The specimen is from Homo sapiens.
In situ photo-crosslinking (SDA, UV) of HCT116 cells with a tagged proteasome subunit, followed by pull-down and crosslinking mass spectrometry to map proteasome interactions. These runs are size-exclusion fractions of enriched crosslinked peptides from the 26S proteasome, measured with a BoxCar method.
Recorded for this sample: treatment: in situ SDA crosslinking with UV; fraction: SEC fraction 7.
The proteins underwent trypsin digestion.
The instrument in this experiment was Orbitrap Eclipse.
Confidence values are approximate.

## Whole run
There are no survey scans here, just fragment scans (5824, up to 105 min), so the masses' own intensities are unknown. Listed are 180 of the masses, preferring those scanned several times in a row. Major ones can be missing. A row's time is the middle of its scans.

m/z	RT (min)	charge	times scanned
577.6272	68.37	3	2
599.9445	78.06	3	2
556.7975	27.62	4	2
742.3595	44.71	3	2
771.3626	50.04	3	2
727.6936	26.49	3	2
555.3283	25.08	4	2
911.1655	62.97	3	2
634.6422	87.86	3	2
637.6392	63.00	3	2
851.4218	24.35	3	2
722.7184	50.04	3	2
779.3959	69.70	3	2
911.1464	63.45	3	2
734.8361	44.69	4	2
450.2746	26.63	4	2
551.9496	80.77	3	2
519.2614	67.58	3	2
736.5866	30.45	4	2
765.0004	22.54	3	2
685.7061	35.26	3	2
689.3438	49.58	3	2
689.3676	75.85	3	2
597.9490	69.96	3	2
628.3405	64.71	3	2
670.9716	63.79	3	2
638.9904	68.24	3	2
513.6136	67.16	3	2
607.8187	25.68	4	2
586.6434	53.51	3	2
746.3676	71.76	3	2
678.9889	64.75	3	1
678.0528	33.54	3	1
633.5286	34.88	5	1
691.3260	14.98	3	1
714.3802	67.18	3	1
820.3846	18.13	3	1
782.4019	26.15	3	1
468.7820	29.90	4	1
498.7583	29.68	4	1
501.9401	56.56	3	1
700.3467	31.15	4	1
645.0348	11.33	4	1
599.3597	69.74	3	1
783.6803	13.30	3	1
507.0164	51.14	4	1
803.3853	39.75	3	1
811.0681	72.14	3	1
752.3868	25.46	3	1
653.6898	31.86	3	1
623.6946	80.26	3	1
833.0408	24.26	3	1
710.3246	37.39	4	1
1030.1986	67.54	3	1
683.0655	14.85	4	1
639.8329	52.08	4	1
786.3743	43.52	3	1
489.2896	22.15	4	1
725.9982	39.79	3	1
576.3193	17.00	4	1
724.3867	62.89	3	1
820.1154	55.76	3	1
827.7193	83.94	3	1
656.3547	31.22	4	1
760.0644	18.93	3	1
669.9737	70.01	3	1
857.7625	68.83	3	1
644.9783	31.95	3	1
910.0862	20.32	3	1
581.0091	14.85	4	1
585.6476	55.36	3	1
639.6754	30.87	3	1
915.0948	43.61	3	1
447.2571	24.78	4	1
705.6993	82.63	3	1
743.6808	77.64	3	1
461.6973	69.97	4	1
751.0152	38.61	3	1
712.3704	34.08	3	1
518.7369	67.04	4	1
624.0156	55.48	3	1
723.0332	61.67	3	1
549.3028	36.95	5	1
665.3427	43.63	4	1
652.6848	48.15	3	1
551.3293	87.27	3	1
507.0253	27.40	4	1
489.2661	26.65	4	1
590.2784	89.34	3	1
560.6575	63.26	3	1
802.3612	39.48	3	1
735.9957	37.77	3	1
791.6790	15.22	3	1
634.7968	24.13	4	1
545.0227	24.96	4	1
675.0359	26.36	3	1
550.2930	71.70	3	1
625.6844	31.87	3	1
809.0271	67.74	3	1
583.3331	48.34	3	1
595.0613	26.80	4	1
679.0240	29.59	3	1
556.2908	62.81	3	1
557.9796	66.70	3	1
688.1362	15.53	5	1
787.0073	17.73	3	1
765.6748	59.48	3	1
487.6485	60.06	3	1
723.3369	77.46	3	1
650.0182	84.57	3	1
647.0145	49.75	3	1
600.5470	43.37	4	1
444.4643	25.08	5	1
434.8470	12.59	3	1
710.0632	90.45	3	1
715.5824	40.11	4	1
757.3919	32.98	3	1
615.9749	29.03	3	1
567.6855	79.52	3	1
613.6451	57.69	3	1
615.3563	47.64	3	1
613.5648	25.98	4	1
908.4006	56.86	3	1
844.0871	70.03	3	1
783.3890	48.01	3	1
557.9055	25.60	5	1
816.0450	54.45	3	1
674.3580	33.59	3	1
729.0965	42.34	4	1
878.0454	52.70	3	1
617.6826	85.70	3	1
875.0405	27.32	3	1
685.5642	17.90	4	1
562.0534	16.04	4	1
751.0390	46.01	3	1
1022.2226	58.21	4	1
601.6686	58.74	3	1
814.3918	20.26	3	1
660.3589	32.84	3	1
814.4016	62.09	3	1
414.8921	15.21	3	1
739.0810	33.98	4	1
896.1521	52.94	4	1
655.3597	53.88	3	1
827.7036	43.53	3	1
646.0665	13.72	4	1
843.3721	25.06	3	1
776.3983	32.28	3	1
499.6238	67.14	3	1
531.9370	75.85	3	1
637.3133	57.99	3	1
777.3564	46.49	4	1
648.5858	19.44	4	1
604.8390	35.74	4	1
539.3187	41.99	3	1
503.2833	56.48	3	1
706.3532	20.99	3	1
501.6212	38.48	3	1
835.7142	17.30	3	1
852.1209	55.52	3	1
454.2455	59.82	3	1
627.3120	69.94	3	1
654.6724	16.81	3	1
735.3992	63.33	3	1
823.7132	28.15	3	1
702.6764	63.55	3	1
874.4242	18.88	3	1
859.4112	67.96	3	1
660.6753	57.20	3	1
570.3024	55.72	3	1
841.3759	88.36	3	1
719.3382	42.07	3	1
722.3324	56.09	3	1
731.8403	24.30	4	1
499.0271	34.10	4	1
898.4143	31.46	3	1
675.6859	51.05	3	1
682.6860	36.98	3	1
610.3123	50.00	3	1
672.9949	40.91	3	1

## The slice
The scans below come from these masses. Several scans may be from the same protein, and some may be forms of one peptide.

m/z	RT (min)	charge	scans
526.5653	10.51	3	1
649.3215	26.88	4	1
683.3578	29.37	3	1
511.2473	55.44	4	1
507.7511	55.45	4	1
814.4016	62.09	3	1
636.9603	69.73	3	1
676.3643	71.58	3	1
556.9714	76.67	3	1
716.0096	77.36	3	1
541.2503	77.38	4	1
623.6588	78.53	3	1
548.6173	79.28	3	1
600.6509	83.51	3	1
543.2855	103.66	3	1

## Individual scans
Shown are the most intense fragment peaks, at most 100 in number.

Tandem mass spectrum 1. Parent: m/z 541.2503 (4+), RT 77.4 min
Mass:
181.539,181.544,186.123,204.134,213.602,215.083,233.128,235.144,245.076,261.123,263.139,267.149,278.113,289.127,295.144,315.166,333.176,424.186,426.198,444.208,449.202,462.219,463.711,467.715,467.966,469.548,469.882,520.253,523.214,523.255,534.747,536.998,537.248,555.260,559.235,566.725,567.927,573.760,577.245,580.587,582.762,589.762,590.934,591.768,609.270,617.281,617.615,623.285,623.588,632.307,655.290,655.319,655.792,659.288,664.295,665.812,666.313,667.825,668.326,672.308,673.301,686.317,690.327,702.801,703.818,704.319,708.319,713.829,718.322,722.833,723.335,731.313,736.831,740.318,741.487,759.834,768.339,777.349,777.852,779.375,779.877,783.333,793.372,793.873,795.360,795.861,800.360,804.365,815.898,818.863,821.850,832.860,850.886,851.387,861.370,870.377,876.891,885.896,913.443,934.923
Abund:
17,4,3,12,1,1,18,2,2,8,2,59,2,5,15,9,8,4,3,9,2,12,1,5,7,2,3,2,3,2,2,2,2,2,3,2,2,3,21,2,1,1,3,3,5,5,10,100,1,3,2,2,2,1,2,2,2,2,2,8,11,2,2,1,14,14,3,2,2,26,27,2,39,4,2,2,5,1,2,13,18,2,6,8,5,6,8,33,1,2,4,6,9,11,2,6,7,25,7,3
Putative IDs: unidentified

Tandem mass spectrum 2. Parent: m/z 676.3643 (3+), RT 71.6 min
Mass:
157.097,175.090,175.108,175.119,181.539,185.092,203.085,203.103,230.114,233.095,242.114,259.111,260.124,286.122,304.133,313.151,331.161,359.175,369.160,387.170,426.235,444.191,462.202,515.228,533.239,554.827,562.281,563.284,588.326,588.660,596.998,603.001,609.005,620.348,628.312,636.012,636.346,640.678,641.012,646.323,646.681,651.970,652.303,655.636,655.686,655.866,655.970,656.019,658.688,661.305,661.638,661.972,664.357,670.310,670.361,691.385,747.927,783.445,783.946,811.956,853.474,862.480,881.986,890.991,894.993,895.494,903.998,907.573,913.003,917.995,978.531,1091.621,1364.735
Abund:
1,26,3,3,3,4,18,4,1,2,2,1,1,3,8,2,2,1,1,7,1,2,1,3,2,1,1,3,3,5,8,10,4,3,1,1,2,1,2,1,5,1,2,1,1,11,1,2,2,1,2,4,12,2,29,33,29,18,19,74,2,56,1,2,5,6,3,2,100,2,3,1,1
Putative IDs:
#1 AMTTGAIAAMLSTILYSRR, high
From: Proteasome subunit beta type-1 (PSMB1, P20618)
Ions assigned: 175.090 a2 | 175.108 internal TT-28 | 175.119 y1 | 185.092 internal TT-18 | 203.085 b2 | 203.103 internal TT | 230.114 internal TGA | 233.095 internal MT | 242.114 internal TTG-18 | 260.124 internal TTG | 286.122 b3-18 | 304.133 b3 | 331.161 internal TTGA | 387.170 b4-18 | 444.191 b5-18 | 462.202 b5 | 515.228 b6-18 | 533.239 b6 | 554.827 y9^2+ | 609.005 y17^3+ | 620.348 y10^2+ | 628.312 b7-18 | 646.323 b7 | 655.866 y11^2+ | 670.361 prec-18^3+ | 691.385 y12^2+ | 747.927 y13^2+ | 783.445 y14^2+ | 783.946 y14^2+ isotope | 811.956 y15^2+ | 853.474 y16-18^2+ | 862.480 y16^2+ | 903.998 y17-18^2+ | 913.003 y17^2+ | 978.531 y18^2+ | 1091.621 y9-17 | 1364.735 y12-17

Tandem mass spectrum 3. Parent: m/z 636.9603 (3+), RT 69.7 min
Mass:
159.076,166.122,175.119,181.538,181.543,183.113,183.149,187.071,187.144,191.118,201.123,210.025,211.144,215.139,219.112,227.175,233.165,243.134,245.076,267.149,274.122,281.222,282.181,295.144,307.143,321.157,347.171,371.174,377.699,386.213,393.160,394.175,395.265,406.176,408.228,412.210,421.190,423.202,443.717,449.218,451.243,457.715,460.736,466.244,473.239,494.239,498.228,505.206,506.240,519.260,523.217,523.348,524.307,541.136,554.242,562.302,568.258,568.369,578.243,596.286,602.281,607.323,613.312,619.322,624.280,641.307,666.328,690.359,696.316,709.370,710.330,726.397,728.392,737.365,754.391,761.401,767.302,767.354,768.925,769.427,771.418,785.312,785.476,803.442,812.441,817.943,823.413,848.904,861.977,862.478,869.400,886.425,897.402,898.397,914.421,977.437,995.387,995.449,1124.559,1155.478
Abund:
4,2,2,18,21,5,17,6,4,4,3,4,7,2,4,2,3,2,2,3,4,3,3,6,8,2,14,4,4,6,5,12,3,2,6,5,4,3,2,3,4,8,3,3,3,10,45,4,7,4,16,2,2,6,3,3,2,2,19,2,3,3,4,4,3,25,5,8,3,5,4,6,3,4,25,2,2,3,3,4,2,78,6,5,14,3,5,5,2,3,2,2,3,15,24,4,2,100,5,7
Putative IDs:
#1 FAQFFLC(+57.02)PLFDESC(+57.02)K, high
From: Insulin-degrading enzyme (IDE, P14735)
Ions assigned: 183.149 internal PL-28 | 191.118 a2 | 211.144 internal PL | 219.112 b2 | 245.076 internal DE | 267.149 internal FF-28 | 274.122 internal LC(+57.02) | 295.144 internal FF | 307.143 y2 | 347.171 b3 | 371.174 internal LC(+57.02)P | 393.160 y6^2+ | 394.175 y3 | 408.228 internal FFL | 421.190 internal FLC(+57.02) | 423.202 internal QFF | 466.244 a4 | 473.239 internal PLFD | 494.239 b4 | 498.228 y8^2+ | 505.206 y4-18 | 523.217 y4 | 568.258 internal FFLC(+57.02) | 578.243 y9^2+ | 602.281 internal PLFDE | 613.312 a5 | 624.280 b5-17 | 641.307 b5 | 726.397 a6 | 737.365 b6-17 | 754.391 b6 | 767.302 y6-18 | 785.312 y6 | 886.425 a7 | 897.402 b7-17 | 898.397 y7 | 914.421 b7 | 977.437 y8-18 | 995.449 y8 | 1124.559 b9 | 1155.478 y9

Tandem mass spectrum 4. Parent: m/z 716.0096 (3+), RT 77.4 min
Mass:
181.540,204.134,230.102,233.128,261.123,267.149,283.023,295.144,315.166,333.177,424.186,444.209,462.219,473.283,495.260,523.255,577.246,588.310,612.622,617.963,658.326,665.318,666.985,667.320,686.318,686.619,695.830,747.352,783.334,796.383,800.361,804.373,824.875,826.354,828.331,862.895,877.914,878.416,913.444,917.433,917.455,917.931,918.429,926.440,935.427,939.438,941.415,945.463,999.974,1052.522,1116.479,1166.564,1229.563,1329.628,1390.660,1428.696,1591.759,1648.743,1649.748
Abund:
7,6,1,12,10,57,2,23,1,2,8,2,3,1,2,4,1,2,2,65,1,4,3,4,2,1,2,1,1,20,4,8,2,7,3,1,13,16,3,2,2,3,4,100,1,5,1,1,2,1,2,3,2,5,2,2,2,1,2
Putative IDs: not identified

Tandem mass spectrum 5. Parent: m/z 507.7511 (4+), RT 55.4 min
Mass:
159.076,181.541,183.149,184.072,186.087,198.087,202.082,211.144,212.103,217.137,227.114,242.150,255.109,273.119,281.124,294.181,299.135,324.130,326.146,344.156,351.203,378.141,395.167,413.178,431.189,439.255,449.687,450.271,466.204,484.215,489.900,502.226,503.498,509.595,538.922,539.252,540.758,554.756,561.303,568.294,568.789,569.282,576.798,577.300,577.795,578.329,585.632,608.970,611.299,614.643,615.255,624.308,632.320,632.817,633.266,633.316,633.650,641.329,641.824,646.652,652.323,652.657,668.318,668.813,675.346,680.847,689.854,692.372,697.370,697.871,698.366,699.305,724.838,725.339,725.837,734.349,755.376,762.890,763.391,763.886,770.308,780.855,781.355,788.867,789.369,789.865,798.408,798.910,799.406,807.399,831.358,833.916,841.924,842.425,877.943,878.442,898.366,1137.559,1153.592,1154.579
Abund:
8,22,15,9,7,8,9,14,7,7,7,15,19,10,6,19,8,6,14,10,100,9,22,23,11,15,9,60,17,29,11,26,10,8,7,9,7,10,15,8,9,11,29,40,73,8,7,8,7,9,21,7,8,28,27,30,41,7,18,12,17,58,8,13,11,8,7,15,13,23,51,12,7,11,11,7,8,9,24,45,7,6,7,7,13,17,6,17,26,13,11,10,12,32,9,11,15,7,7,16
Putative IDs:
#1 AGGSASAMLQPLLDNQVGFK, carrying an aluminium ion in place of three protons (+23.958 Da) at an undetermined site, fairly high
From: Proteasome subunit beta type-1 (PSMB1, P20618)
Ions assigned: 159.076 internal SA | 183.149 internal PL-28 | 184.072 internal GGS-18 | 186.087 b3 | 202.082 internal GGS | 211.144 internal PL | 242.150 internal LQ | 255.109 b4-18 | 273.119 b4 | 294.181 y2 | 326.146 b5-18 | 344.156 b5 | 351.203 y3 | 413.178 b6-18 | 431.189 b6 | 450.271 y4 | 484.215 b7-18 | 502.226 b7 | 503.498 prec-17^4+ | 561.303 y5-17 | 568.789 y10-18^2+ | 569.282 y10-17^2+ | 577.795 y10^2+ | 578.329 y5 | 615.255 b8-18 | 632.817 y11-18^2+ | 633.266 b8 | 633.316 y11-18^2+ isotope | 641.824 y11^2+ | 675.346 y6-17 | 689.854 y12-17^2+ | 692.372 y6 | 698.366 y12^2+ | 755.376 y13-17^2+ | 763.886 y13^2+ | 799.406 y14^2+ | 831.358 y7 | 833.916 y15-18^2+ | 878.442 y16^2+ | 1137.559 y10-17 | 1154.579 y10

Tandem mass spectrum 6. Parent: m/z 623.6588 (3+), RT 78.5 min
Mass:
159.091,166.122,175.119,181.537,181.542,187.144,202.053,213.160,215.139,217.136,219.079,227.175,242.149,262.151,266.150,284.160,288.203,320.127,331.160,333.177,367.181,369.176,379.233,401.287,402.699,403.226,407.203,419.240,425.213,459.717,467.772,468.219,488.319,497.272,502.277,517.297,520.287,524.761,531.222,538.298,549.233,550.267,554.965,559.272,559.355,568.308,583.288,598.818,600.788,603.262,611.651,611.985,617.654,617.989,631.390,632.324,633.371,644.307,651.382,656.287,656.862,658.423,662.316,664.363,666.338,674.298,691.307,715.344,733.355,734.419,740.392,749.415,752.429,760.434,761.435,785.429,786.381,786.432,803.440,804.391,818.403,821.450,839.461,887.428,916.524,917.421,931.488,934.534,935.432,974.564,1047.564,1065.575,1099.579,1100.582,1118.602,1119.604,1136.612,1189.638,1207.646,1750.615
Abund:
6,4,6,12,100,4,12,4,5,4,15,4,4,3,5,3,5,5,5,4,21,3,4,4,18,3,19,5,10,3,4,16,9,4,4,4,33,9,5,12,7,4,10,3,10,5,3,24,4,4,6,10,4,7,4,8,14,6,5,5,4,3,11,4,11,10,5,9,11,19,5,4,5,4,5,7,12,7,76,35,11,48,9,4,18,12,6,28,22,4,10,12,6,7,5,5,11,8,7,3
Putative IDs:
#1 AM(+15.99)TTGAIAAMLST(-18.01)ILYSR, low
#2 AM(+15.99)TTGAIAAMLS(-18.01)TILYSR, very low
#3 AM(+15.99)TTGAIAAMLSTILYS(-18.01)R, very low
Same sequence; the site is what is uncertain.
From: Proteasome subunit beta type-1 (PSMB1, P20618)
Ions assigned (top candidate): 175.119 y1 | 219.079 b2 | 227.175 internal IL | 242.149 internal GAI | 262.151 y2 | 266.150 internal LST(-18.01)-18 | 284.160 internal LST(-18.01) | 320.127 b3 | 331.160 internal TTGA | 407.203 y3-18 | 425.213 y3 | 467.772 y8^2+ | 520.287 y4-18 | 531.222 b6-18 | 538.298 y4 | 549.233 b6 | 617.654 prec-18^3+ | 617.989 prec-18^3+ isotope | 633.371 y5-18 | 644.307 b7-18 | 651.382 y5 | 662.316 b7 | 715.344 b8-18 | 733.355 b8 | 734.419 y6 | 740.392 b9-64 | 786.381 b9-18 | 803.440 y7-18 | 804.391 b9 | 821.450 y7 | 916.524 y8-18 | 917.421 b10-18 | 934.534 y8 | 935.432 b10 | 1047.564 y9-18 | 1065.575 y9 | 1118.602 y10-18 | 1119.604 y10-18 isotope | 1136.612 y10 | 1189.638 y11-18 | 1207.646 y11

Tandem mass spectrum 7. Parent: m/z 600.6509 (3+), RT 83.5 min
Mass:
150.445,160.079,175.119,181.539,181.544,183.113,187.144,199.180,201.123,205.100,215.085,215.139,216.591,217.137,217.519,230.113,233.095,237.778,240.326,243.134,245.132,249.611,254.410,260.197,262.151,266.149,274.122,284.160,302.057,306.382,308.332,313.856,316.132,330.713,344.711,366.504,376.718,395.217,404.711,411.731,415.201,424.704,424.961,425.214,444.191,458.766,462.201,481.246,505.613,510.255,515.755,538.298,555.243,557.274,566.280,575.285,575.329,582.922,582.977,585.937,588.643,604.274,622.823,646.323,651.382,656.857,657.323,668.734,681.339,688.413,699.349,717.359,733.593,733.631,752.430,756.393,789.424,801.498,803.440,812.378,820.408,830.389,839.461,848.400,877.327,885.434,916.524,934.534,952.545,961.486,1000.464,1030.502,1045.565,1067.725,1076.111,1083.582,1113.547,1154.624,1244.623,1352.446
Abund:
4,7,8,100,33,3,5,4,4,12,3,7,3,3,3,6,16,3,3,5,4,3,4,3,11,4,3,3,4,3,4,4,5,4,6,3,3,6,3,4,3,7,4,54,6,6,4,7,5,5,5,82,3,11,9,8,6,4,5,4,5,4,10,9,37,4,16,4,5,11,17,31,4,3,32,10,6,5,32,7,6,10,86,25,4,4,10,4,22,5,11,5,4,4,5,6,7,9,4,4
Putative IDs:
#1 MTTGAIAAMLSTILYSR, high
From: Proteasome subunit beta type-1 (PSMB1, P20618)
Ions assigned: 175.119 y1 | 183.113 internal LS-18 | 187.144 internal TI-28 | 201.123 internal LS | 205.100 a2 | 215.085 b2-18 | 215.139 internal TI | 217.137 internal ML-28 | 230.113 internal TGA | 233.095 b2 | 245.132 internal ML | 262.151 y2 | 274.122 internal AAM | 316.132 b3-18 | 376.718 y6^2+ | 425.214 y3 | 444.191 b5-18 | 462.201 b5 | 538.298 y4 | 557.274 b6-18 | 575.285 b6 | 646.323 b7 | 651.382 y5 | 699.349 b8-18 | 717.359 b8 | 752.430 y6 | 820.408 a9 | 830.389 b9-18 | 839.461 y7 | 848.400 b9 | 934.534 y8-18 | 952.545 y8 | 961.486 b10 | 1030.502 b11-18 | 1083.582 y9 | 1154.624 y10

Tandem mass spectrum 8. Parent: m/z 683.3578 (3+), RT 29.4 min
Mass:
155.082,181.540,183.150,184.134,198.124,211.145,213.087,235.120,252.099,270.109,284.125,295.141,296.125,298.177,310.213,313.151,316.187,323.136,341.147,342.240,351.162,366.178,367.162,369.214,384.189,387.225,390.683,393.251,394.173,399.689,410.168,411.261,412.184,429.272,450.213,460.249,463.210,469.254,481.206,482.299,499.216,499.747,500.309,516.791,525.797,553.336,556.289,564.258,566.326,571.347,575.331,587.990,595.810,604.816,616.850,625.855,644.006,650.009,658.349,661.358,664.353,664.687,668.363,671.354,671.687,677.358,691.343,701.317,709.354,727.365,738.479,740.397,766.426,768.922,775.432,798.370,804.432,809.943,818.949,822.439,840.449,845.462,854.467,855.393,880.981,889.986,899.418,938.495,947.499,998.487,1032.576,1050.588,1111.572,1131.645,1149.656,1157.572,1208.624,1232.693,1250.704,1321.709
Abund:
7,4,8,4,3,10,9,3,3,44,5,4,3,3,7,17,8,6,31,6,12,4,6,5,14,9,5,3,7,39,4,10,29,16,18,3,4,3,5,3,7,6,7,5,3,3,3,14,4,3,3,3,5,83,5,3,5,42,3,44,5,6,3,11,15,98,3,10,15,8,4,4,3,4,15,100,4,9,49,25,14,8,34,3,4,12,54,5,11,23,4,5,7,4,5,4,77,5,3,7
Putative IDs: no peptide assigned

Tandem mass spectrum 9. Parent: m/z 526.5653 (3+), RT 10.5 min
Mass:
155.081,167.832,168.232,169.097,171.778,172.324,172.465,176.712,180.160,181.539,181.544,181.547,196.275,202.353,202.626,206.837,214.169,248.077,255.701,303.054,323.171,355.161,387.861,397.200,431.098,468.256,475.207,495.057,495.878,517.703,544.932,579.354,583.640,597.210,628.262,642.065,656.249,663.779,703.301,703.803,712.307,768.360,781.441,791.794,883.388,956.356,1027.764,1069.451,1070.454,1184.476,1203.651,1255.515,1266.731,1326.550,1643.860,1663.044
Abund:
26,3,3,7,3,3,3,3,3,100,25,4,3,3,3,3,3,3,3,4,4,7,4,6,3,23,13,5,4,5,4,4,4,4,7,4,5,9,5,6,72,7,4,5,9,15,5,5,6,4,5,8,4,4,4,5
Putative IDs:
#1 GPPAADGEDGQDPHSK, high
From: Thioredoxin domain-containing protein 5 (TXNDC5, Q8NBS9)
Ions assigned: 155.081 b2 | 323.171 b4 | 355.161 internal PAAD | 468.256 y4 | 475.207 y14^3+ | 628.262 y12^2+ | 663.779 y13^2+ | 703.301 y14-18^2+ | 703.803 y14-18^2+ isotope | 712.307 y14^2+ | 768.360 y7 | 883.388 y8 | 1069.451 y10 | 1070.454 y10 isotope | 1184.476 y11 | 1255.515 y12 | 1326.550 y13

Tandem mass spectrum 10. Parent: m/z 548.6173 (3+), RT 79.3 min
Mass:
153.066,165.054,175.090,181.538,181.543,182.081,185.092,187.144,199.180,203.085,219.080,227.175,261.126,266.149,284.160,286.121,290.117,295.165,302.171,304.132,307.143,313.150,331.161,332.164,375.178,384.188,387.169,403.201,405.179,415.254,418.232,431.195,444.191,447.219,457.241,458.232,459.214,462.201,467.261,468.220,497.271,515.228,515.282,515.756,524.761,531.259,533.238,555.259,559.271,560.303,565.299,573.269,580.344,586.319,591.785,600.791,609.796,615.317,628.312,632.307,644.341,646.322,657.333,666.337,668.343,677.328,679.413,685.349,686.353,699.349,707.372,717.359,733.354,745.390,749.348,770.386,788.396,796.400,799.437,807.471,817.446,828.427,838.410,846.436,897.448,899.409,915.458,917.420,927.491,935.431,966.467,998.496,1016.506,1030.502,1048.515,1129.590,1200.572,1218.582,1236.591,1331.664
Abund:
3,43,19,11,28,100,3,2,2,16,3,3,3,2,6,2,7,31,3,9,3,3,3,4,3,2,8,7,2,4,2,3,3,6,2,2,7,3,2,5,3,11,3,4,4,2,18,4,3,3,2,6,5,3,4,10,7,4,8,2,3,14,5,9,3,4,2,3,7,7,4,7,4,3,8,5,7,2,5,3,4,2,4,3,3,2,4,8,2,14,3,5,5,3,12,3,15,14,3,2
Compared with scan 2, the neutral mass is about 383.24 Da lighter. The peaks in common include scan 2's b2, b3, b5, b6 and b7.
Putative IDs:
#1 AMTTGAIAAM(+15.99)LSTILY, high
From: Proteasome subunit beta type-1 (PSMB1, P20618)
Ions assigned: 175.090 a2 | 182.081 y1 | 199.180 internal IL-28 | 203.085 b2 | 219.080 internal AM(+15.99) | 227.175 internal IL | 261.126 internal M(+15.99)L | 284.160 internal LST-18 | 286.121 b3-18 | 290.117 internal AAM(+15.99) | 295.165 y2 | 302.171 internal LST | 304.132 b3 | 331.161 internal TTGA | 332.164 internal AM(+15.99)L | 387.169 b4-18 | 403.201 internal IAAM(+15.99) | 405.179 b4 | 415.254 internal LSTI | 444.191 b5-18 | 462.201 b5 | 515.228 b6-18 | 533.238 b6 | 628.312 b7-18 | 646.322 b7 | 699.349 b8-18 | 717.359 b8 | 770.386 b9-18 | 788.396 b9 | 917.420 b10-18 | 927.491 y8 | 935.431 b10 | 1030.502 b11-18 | 1048.515 b11 | 1218.582 b13-18 | 1236.591 b13 | 1331.664 b14-18

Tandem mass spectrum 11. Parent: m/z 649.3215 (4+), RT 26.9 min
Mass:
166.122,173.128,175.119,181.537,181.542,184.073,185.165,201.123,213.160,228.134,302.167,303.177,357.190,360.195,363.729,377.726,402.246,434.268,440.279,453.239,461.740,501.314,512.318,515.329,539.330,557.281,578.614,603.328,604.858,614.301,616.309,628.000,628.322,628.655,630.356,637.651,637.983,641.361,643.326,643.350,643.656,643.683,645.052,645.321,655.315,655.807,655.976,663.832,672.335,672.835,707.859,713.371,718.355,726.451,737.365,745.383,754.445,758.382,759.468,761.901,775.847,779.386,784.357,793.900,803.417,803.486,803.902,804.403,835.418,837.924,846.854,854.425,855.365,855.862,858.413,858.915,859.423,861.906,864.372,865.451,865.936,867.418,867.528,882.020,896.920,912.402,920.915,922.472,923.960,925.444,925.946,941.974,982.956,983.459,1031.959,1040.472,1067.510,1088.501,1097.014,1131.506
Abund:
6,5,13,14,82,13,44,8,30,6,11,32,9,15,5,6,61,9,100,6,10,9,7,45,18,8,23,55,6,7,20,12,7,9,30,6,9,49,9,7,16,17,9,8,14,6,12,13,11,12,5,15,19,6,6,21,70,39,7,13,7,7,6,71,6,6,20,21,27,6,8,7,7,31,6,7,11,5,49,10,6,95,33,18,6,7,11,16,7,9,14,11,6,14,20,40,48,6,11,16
Putative IDs:
#1 LREIELLC(+57.02)QEHGQENDDLVQR, high
From: Microtubule-associated protein RP/EB family member 2 (MAPRE2, Q15555)
Ions assigned: 175.119 y1 | 303.177 y2 | 377.726 b6^2+ | 402.246 y3 | 434.268 b7^2+ | 512.318 b4 | 515.329 y4 | 630.356 y5 | 641.361 b5 | 655.807 y11^2+ | 726.451 a6 | 745.383 y6 | 754.445 b6 | 775.847 y13-17^2+ | 784.357 y13^2+ | 803.902 b13^2+ | 804.403 b13^2+ isotope | 855.365 y14-18^2+ | 855.862 y14-17^2+ | 859.423 y7 | 864.372 y14^2+ | 867.528 b7 | 912.402 y15-17^2+ | 920.915 y15^2+ | 925.444 b15^2+ | 925.946 b15^2+ isotope | 982.956 b16^2+ | 1031.959 b17-17^2+ | 1040.472 b17^2+ | 1088.501 b18-17^2+ | 1097.014 b18^2+

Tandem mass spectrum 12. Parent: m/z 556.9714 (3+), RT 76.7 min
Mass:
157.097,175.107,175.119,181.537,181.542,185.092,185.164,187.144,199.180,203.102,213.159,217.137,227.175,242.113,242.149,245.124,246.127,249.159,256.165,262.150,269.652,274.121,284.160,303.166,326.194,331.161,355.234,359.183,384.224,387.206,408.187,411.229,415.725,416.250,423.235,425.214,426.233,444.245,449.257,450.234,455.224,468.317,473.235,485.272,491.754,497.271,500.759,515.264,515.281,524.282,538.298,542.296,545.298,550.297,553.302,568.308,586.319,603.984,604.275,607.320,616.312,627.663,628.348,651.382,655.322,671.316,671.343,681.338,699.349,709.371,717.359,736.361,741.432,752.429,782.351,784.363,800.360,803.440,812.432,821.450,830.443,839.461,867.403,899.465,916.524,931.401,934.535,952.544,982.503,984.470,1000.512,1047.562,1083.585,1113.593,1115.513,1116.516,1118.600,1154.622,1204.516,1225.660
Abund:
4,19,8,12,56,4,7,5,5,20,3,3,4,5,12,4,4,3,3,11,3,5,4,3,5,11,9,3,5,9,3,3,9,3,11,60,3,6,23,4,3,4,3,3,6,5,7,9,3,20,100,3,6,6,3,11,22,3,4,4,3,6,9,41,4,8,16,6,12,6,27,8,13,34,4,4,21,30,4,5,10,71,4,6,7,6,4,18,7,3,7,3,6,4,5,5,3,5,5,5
Against scan 7, the neutral mass is about 131.04 Da lighter. The peaks in common include scan 7's y3, y4, y5, y6, y7, y8, y9 and y10. Moved by the same mass: that scan's b5 to 331.161 (b4 here), b6 to 444.245 (b5 here), b7 to 515.281 (b6 here), b8 to 586.319 (b7 here), b9 to 717.359 (b8 here).
Putative IDs:
#1 TTGAIAAMLSTILYSR, high
From: Proteasome subunit beta type-1 (PSMB1, P20618)
Ions assigned: 175.107 a2 | 175.119 y1 | 185.092 b2-18 | 199.180 internal IL-28 | 203.102 b2 | 227.175 internal IL | 242.113 b3-18 | 242.149 internal GAI | 245.124 y2-17 | 256.165 internal AIA | 262.150 y2 | 269.652 y4^2+ | 274.121 internal AAM | 303.166 a4 | 326.194 y5^2+ | 331.161 b4 | 387.206 internal IAAM | 408.187 y3-17 | 411.229 y7-18^2+ | 416.250 a5 | 425.214 y3 | 426.233 b5-18 | 444.245 b5 | 497.271 b6-18 | 515.281 b6 | 538.298 y4 | 542.296 y9^2+ | 568.308 b7-18 | 586.319 b7 | 651.382 y5 | 699.349 b8-18 | 717.359 b8 | 752.429 y6 | 812.432 b9-18 | 821.450 y7-18 | 830.443 b9 | 839.461 y7 | 899.465 b10-18 | 934.535 y8-18 | 952.544 y8 | 1000.512 b11-18 | 1083.585 y9 | 1113.593 b12-18 | 1154.622 y10 | 1225.660 y11

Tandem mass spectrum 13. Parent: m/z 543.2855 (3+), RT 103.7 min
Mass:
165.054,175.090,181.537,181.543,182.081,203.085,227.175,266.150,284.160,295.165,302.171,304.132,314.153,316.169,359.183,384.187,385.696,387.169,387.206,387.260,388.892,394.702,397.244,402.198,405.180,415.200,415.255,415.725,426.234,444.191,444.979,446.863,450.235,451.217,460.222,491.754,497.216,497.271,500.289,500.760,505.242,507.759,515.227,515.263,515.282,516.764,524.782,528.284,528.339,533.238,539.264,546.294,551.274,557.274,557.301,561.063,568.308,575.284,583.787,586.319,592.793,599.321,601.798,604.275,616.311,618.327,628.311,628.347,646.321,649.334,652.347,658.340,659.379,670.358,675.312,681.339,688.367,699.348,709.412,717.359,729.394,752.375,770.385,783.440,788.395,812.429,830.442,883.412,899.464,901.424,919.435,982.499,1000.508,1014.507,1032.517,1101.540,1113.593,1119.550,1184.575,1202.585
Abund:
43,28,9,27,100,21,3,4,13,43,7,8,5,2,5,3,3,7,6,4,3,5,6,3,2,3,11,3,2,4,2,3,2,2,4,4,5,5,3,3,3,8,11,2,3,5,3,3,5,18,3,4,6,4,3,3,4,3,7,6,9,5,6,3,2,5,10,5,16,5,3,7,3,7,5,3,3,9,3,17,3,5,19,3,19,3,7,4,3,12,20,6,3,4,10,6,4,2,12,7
Compared with scan 10, the neutral mass is about 16.00 Da lighter. Shared peaks include that scan's b3, b4, b6, b7, b8, b9, y1 and y2. Shifted by that mass: scan 10's b10 to 919.435, b11 to 1032.517.
Putative IDs:
#1 AMTTGAIAAMLSTILY, high
From: Proteasome subunit beta type-1 (PSMB1, P20618)
Ions assigned: 175.090 a2 | 182.081 y1 | 203.085 b2 | 227.175 internal IL | 284.160 internal LST-18 | 295.165 y2 | 302.171 internal LST | 304.132 b3 | 316.169 internal AML | 387.169 b4-18 | 387.206 internal IAAM | 405.180 b4 | 415.255 internal LSTI | 444.191 b5-18 | 505.242 a6 | 515.227 b6-18 | 533.238 b6 | 618.327 a7 | 628.311 b7-18 | 646.321 b7 | 699.348 b8-18 | 709.412 y6 | 717.359 b8 | 770.385 b9-18 | 788.395 b9 | 901.424 b10-18 | 919.435 b10 | 1014.507 b11-18 | 1032.517 b11 | 1101.540 b12-18 | 1119.550 b12 | 1202.585 b13-18

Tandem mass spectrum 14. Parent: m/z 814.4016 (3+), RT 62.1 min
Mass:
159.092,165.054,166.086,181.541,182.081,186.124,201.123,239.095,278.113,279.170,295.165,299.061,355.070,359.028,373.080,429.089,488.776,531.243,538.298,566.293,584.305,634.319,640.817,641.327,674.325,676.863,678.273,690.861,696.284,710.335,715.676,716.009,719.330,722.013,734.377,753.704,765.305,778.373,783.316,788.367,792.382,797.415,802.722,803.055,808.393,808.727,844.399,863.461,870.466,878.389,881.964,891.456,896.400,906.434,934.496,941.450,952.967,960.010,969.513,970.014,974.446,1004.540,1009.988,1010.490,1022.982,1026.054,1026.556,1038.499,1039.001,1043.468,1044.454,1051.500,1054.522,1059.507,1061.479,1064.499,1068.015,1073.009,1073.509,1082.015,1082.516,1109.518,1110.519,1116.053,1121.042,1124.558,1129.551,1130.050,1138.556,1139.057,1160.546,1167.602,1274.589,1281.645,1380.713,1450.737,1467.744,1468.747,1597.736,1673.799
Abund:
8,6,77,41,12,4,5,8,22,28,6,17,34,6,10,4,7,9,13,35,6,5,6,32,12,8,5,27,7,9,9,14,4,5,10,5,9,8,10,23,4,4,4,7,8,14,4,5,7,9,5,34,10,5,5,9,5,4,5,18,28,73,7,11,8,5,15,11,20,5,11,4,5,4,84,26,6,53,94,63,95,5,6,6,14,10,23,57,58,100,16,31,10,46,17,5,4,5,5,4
Putative IDs:
#1 LDSLHPDLIYNVSWNHNGSLF, high
From: Coronin-1B (CORO1B, Q9BR76)
Ions assigned: 159.092 immonium W | 166.086 y1 | 201.123 a2 | 278.113 internal YN | 279.170 y2 | 531.243 y9^2+ | 538.298 a5 | 566.293 b5 | 584.305 b10^2+ | 641.327 b11^2+ | 674.325 y6 | 690.861 b12^2+ | 719.330 y12^2+ | 734.377 b13^2+ | 778.373 b7 | 788.367 y7 | 808.393 prec-18^3+ | 808.727 prec-17^3+ | 863.461 a8 | 891.456 b8 | 952.967 b16^2+ | 974.446 y8 | 1004.540 b9 | 1009.988 b17^2+ | 1010.490 b17^2+ isotope | 1038.499 b18^2+ | 1039.001 b18^2+ isotope | 1043.468 y9-18 | 1044.454 y9-17 | 1054.522 y18-18^2+ | 1061.479 y9 | 1073.009 b19-18^2+ | 1073.509 b19-17^2+ | 1082.015 b19^2+ | 1082.516 b19^2+ isotope | 1129.551 b20-18^2+ | 1130.050 b20-17^2+ | 1138.556 b20^2+ | 1139.057 b20^2+ isotope | 1160.546 y10 | 1167.602 b10 | 1274.589 y11 | 1281.645 b11 | 1380.713 b12 | 1467.744 b13 | 1468.747 b13 isotope

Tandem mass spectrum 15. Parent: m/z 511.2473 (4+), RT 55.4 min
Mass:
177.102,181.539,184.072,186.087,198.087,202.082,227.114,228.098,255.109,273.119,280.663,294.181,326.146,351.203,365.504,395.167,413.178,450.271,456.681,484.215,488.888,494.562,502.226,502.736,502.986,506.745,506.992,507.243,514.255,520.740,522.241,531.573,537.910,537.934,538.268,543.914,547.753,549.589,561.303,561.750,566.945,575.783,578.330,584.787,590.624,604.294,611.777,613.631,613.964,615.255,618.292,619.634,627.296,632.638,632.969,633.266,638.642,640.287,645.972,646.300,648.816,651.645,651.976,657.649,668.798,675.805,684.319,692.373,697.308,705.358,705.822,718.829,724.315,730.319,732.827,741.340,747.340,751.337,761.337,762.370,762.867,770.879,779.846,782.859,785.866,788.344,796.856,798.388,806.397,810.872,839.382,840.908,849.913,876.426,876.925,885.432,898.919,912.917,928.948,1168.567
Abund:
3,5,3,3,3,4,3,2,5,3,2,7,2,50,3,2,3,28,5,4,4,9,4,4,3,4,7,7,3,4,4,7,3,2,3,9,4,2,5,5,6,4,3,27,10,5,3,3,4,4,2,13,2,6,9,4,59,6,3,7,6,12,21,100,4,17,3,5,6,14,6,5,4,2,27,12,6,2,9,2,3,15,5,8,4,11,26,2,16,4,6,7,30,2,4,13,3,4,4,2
Relative to scan 5, this peptide measures about 13.98 Da heavier. Shared peaks include scan 5's b4, b7, b8, y2, y3, y4, y5 and y6. Moved by the same mass, divided by the ion's charge: that scan's y10 to 1168.567, y10^2+ to 584.787, y11^2+ to 648.816, y12^2+ to 705.358, y13^2+ to 770.879.
Putative IDs:
#1 AGGSASAMLQPLLDNQVGFK, carrying a calcium ion in place of two protons (+37.947 Da) at an undetermined site, fairly high
From: Proteasome subunit beta type-1 (PSMB1, P20618)
Ions assigned: 184.072 internal GGS-18 | 186.087 b3 | 202.082 internal GGS | 255.109 b4-18 | 273.119 b4 | 294.181 y2 | 326.146 b5-18 | 351.203 y3 | 413.178 b6-18 | 450.271 y4 | 484.215 b7-18 | 502.226 b7 | 506.745 prec-18^4+ | 506.992 prec-17^4+ | 507.243 prec-17^4+ isotope | 561.303 y5-17 | 575.783 y10-18^2+ | 578.330 y5 | 584.787 y10^2+ | 615.255 b8-18 | 633.266 b8 | 648.816 y11^2+ | 692.373 y6 | 705.358 y12^2+ | 762.370 y13-17^2+ | 762.867 y13-17^2+ isotope | 770.879 y13^2+ | 806.397 y14^2+ | 840.908 y15-18^2+ | 849.913 y15^2+ | 876.426 y16-18^2+ | 876.925 y16-17^2+ | 885.432 y16^2+ | 928.948 y17^2+ | 1168.567 y10

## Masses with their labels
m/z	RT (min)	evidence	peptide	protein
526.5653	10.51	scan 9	GPPAADGEDGQDPHSK	TXNDC5
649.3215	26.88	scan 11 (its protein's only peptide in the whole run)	LREIELLC(+57.02)QEHGQENDDLVQR	MAPRE2 (rests on one peptide)
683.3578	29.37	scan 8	unlabelled	-
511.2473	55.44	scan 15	AGGSASAMLQPLLDNQVGFK and a calcium ion in place of two protons (+37.947 Da), position not fixed by the fragments	PSMB1
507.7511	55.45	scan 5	AGGSASAMLQPLLDNQVGFK + an aluminium ion in place of three protons (+23.958 Da) (site open)	PSMB1
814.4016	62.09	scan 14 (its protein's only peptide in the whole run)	LDSLHPDLIYNVSWNHNGSLF	CORO1B (rests on one peptide)
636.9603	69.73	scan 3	FAQFFLC(+57.02)PLFDESC(+57.02)K	IDE
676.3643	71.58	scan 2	AMTTGAIAAMLSTILYSRR	PSMB1
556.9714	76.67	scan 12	TTGAIAAMLSTILYSR	PSMB1
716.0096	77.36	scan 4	unlabelled	-
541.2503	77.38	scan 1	unlabelled	-
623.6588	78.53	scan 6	AM(+15.99)TTGAIAAMLST(-18.01)ILYSR (site uncertain)	PSMB1
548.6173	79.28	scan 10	AMTTGAIAAM(+15.99)LSTILY	PSMB1
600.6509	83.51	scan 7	MTTGAIAAMLSTILYSR	PSMB1
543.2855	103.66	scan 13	AMTTGAIAAMLSTILY	PSMB1

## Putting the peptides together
- Scans 2, 5, 6, 7, 10, 12, 13 and 15: 6 peptides of Proteasome subunit beta type-1 (PSMB1, P20618). These scans cover residues 110-128 and 165-184 of its 241 residues.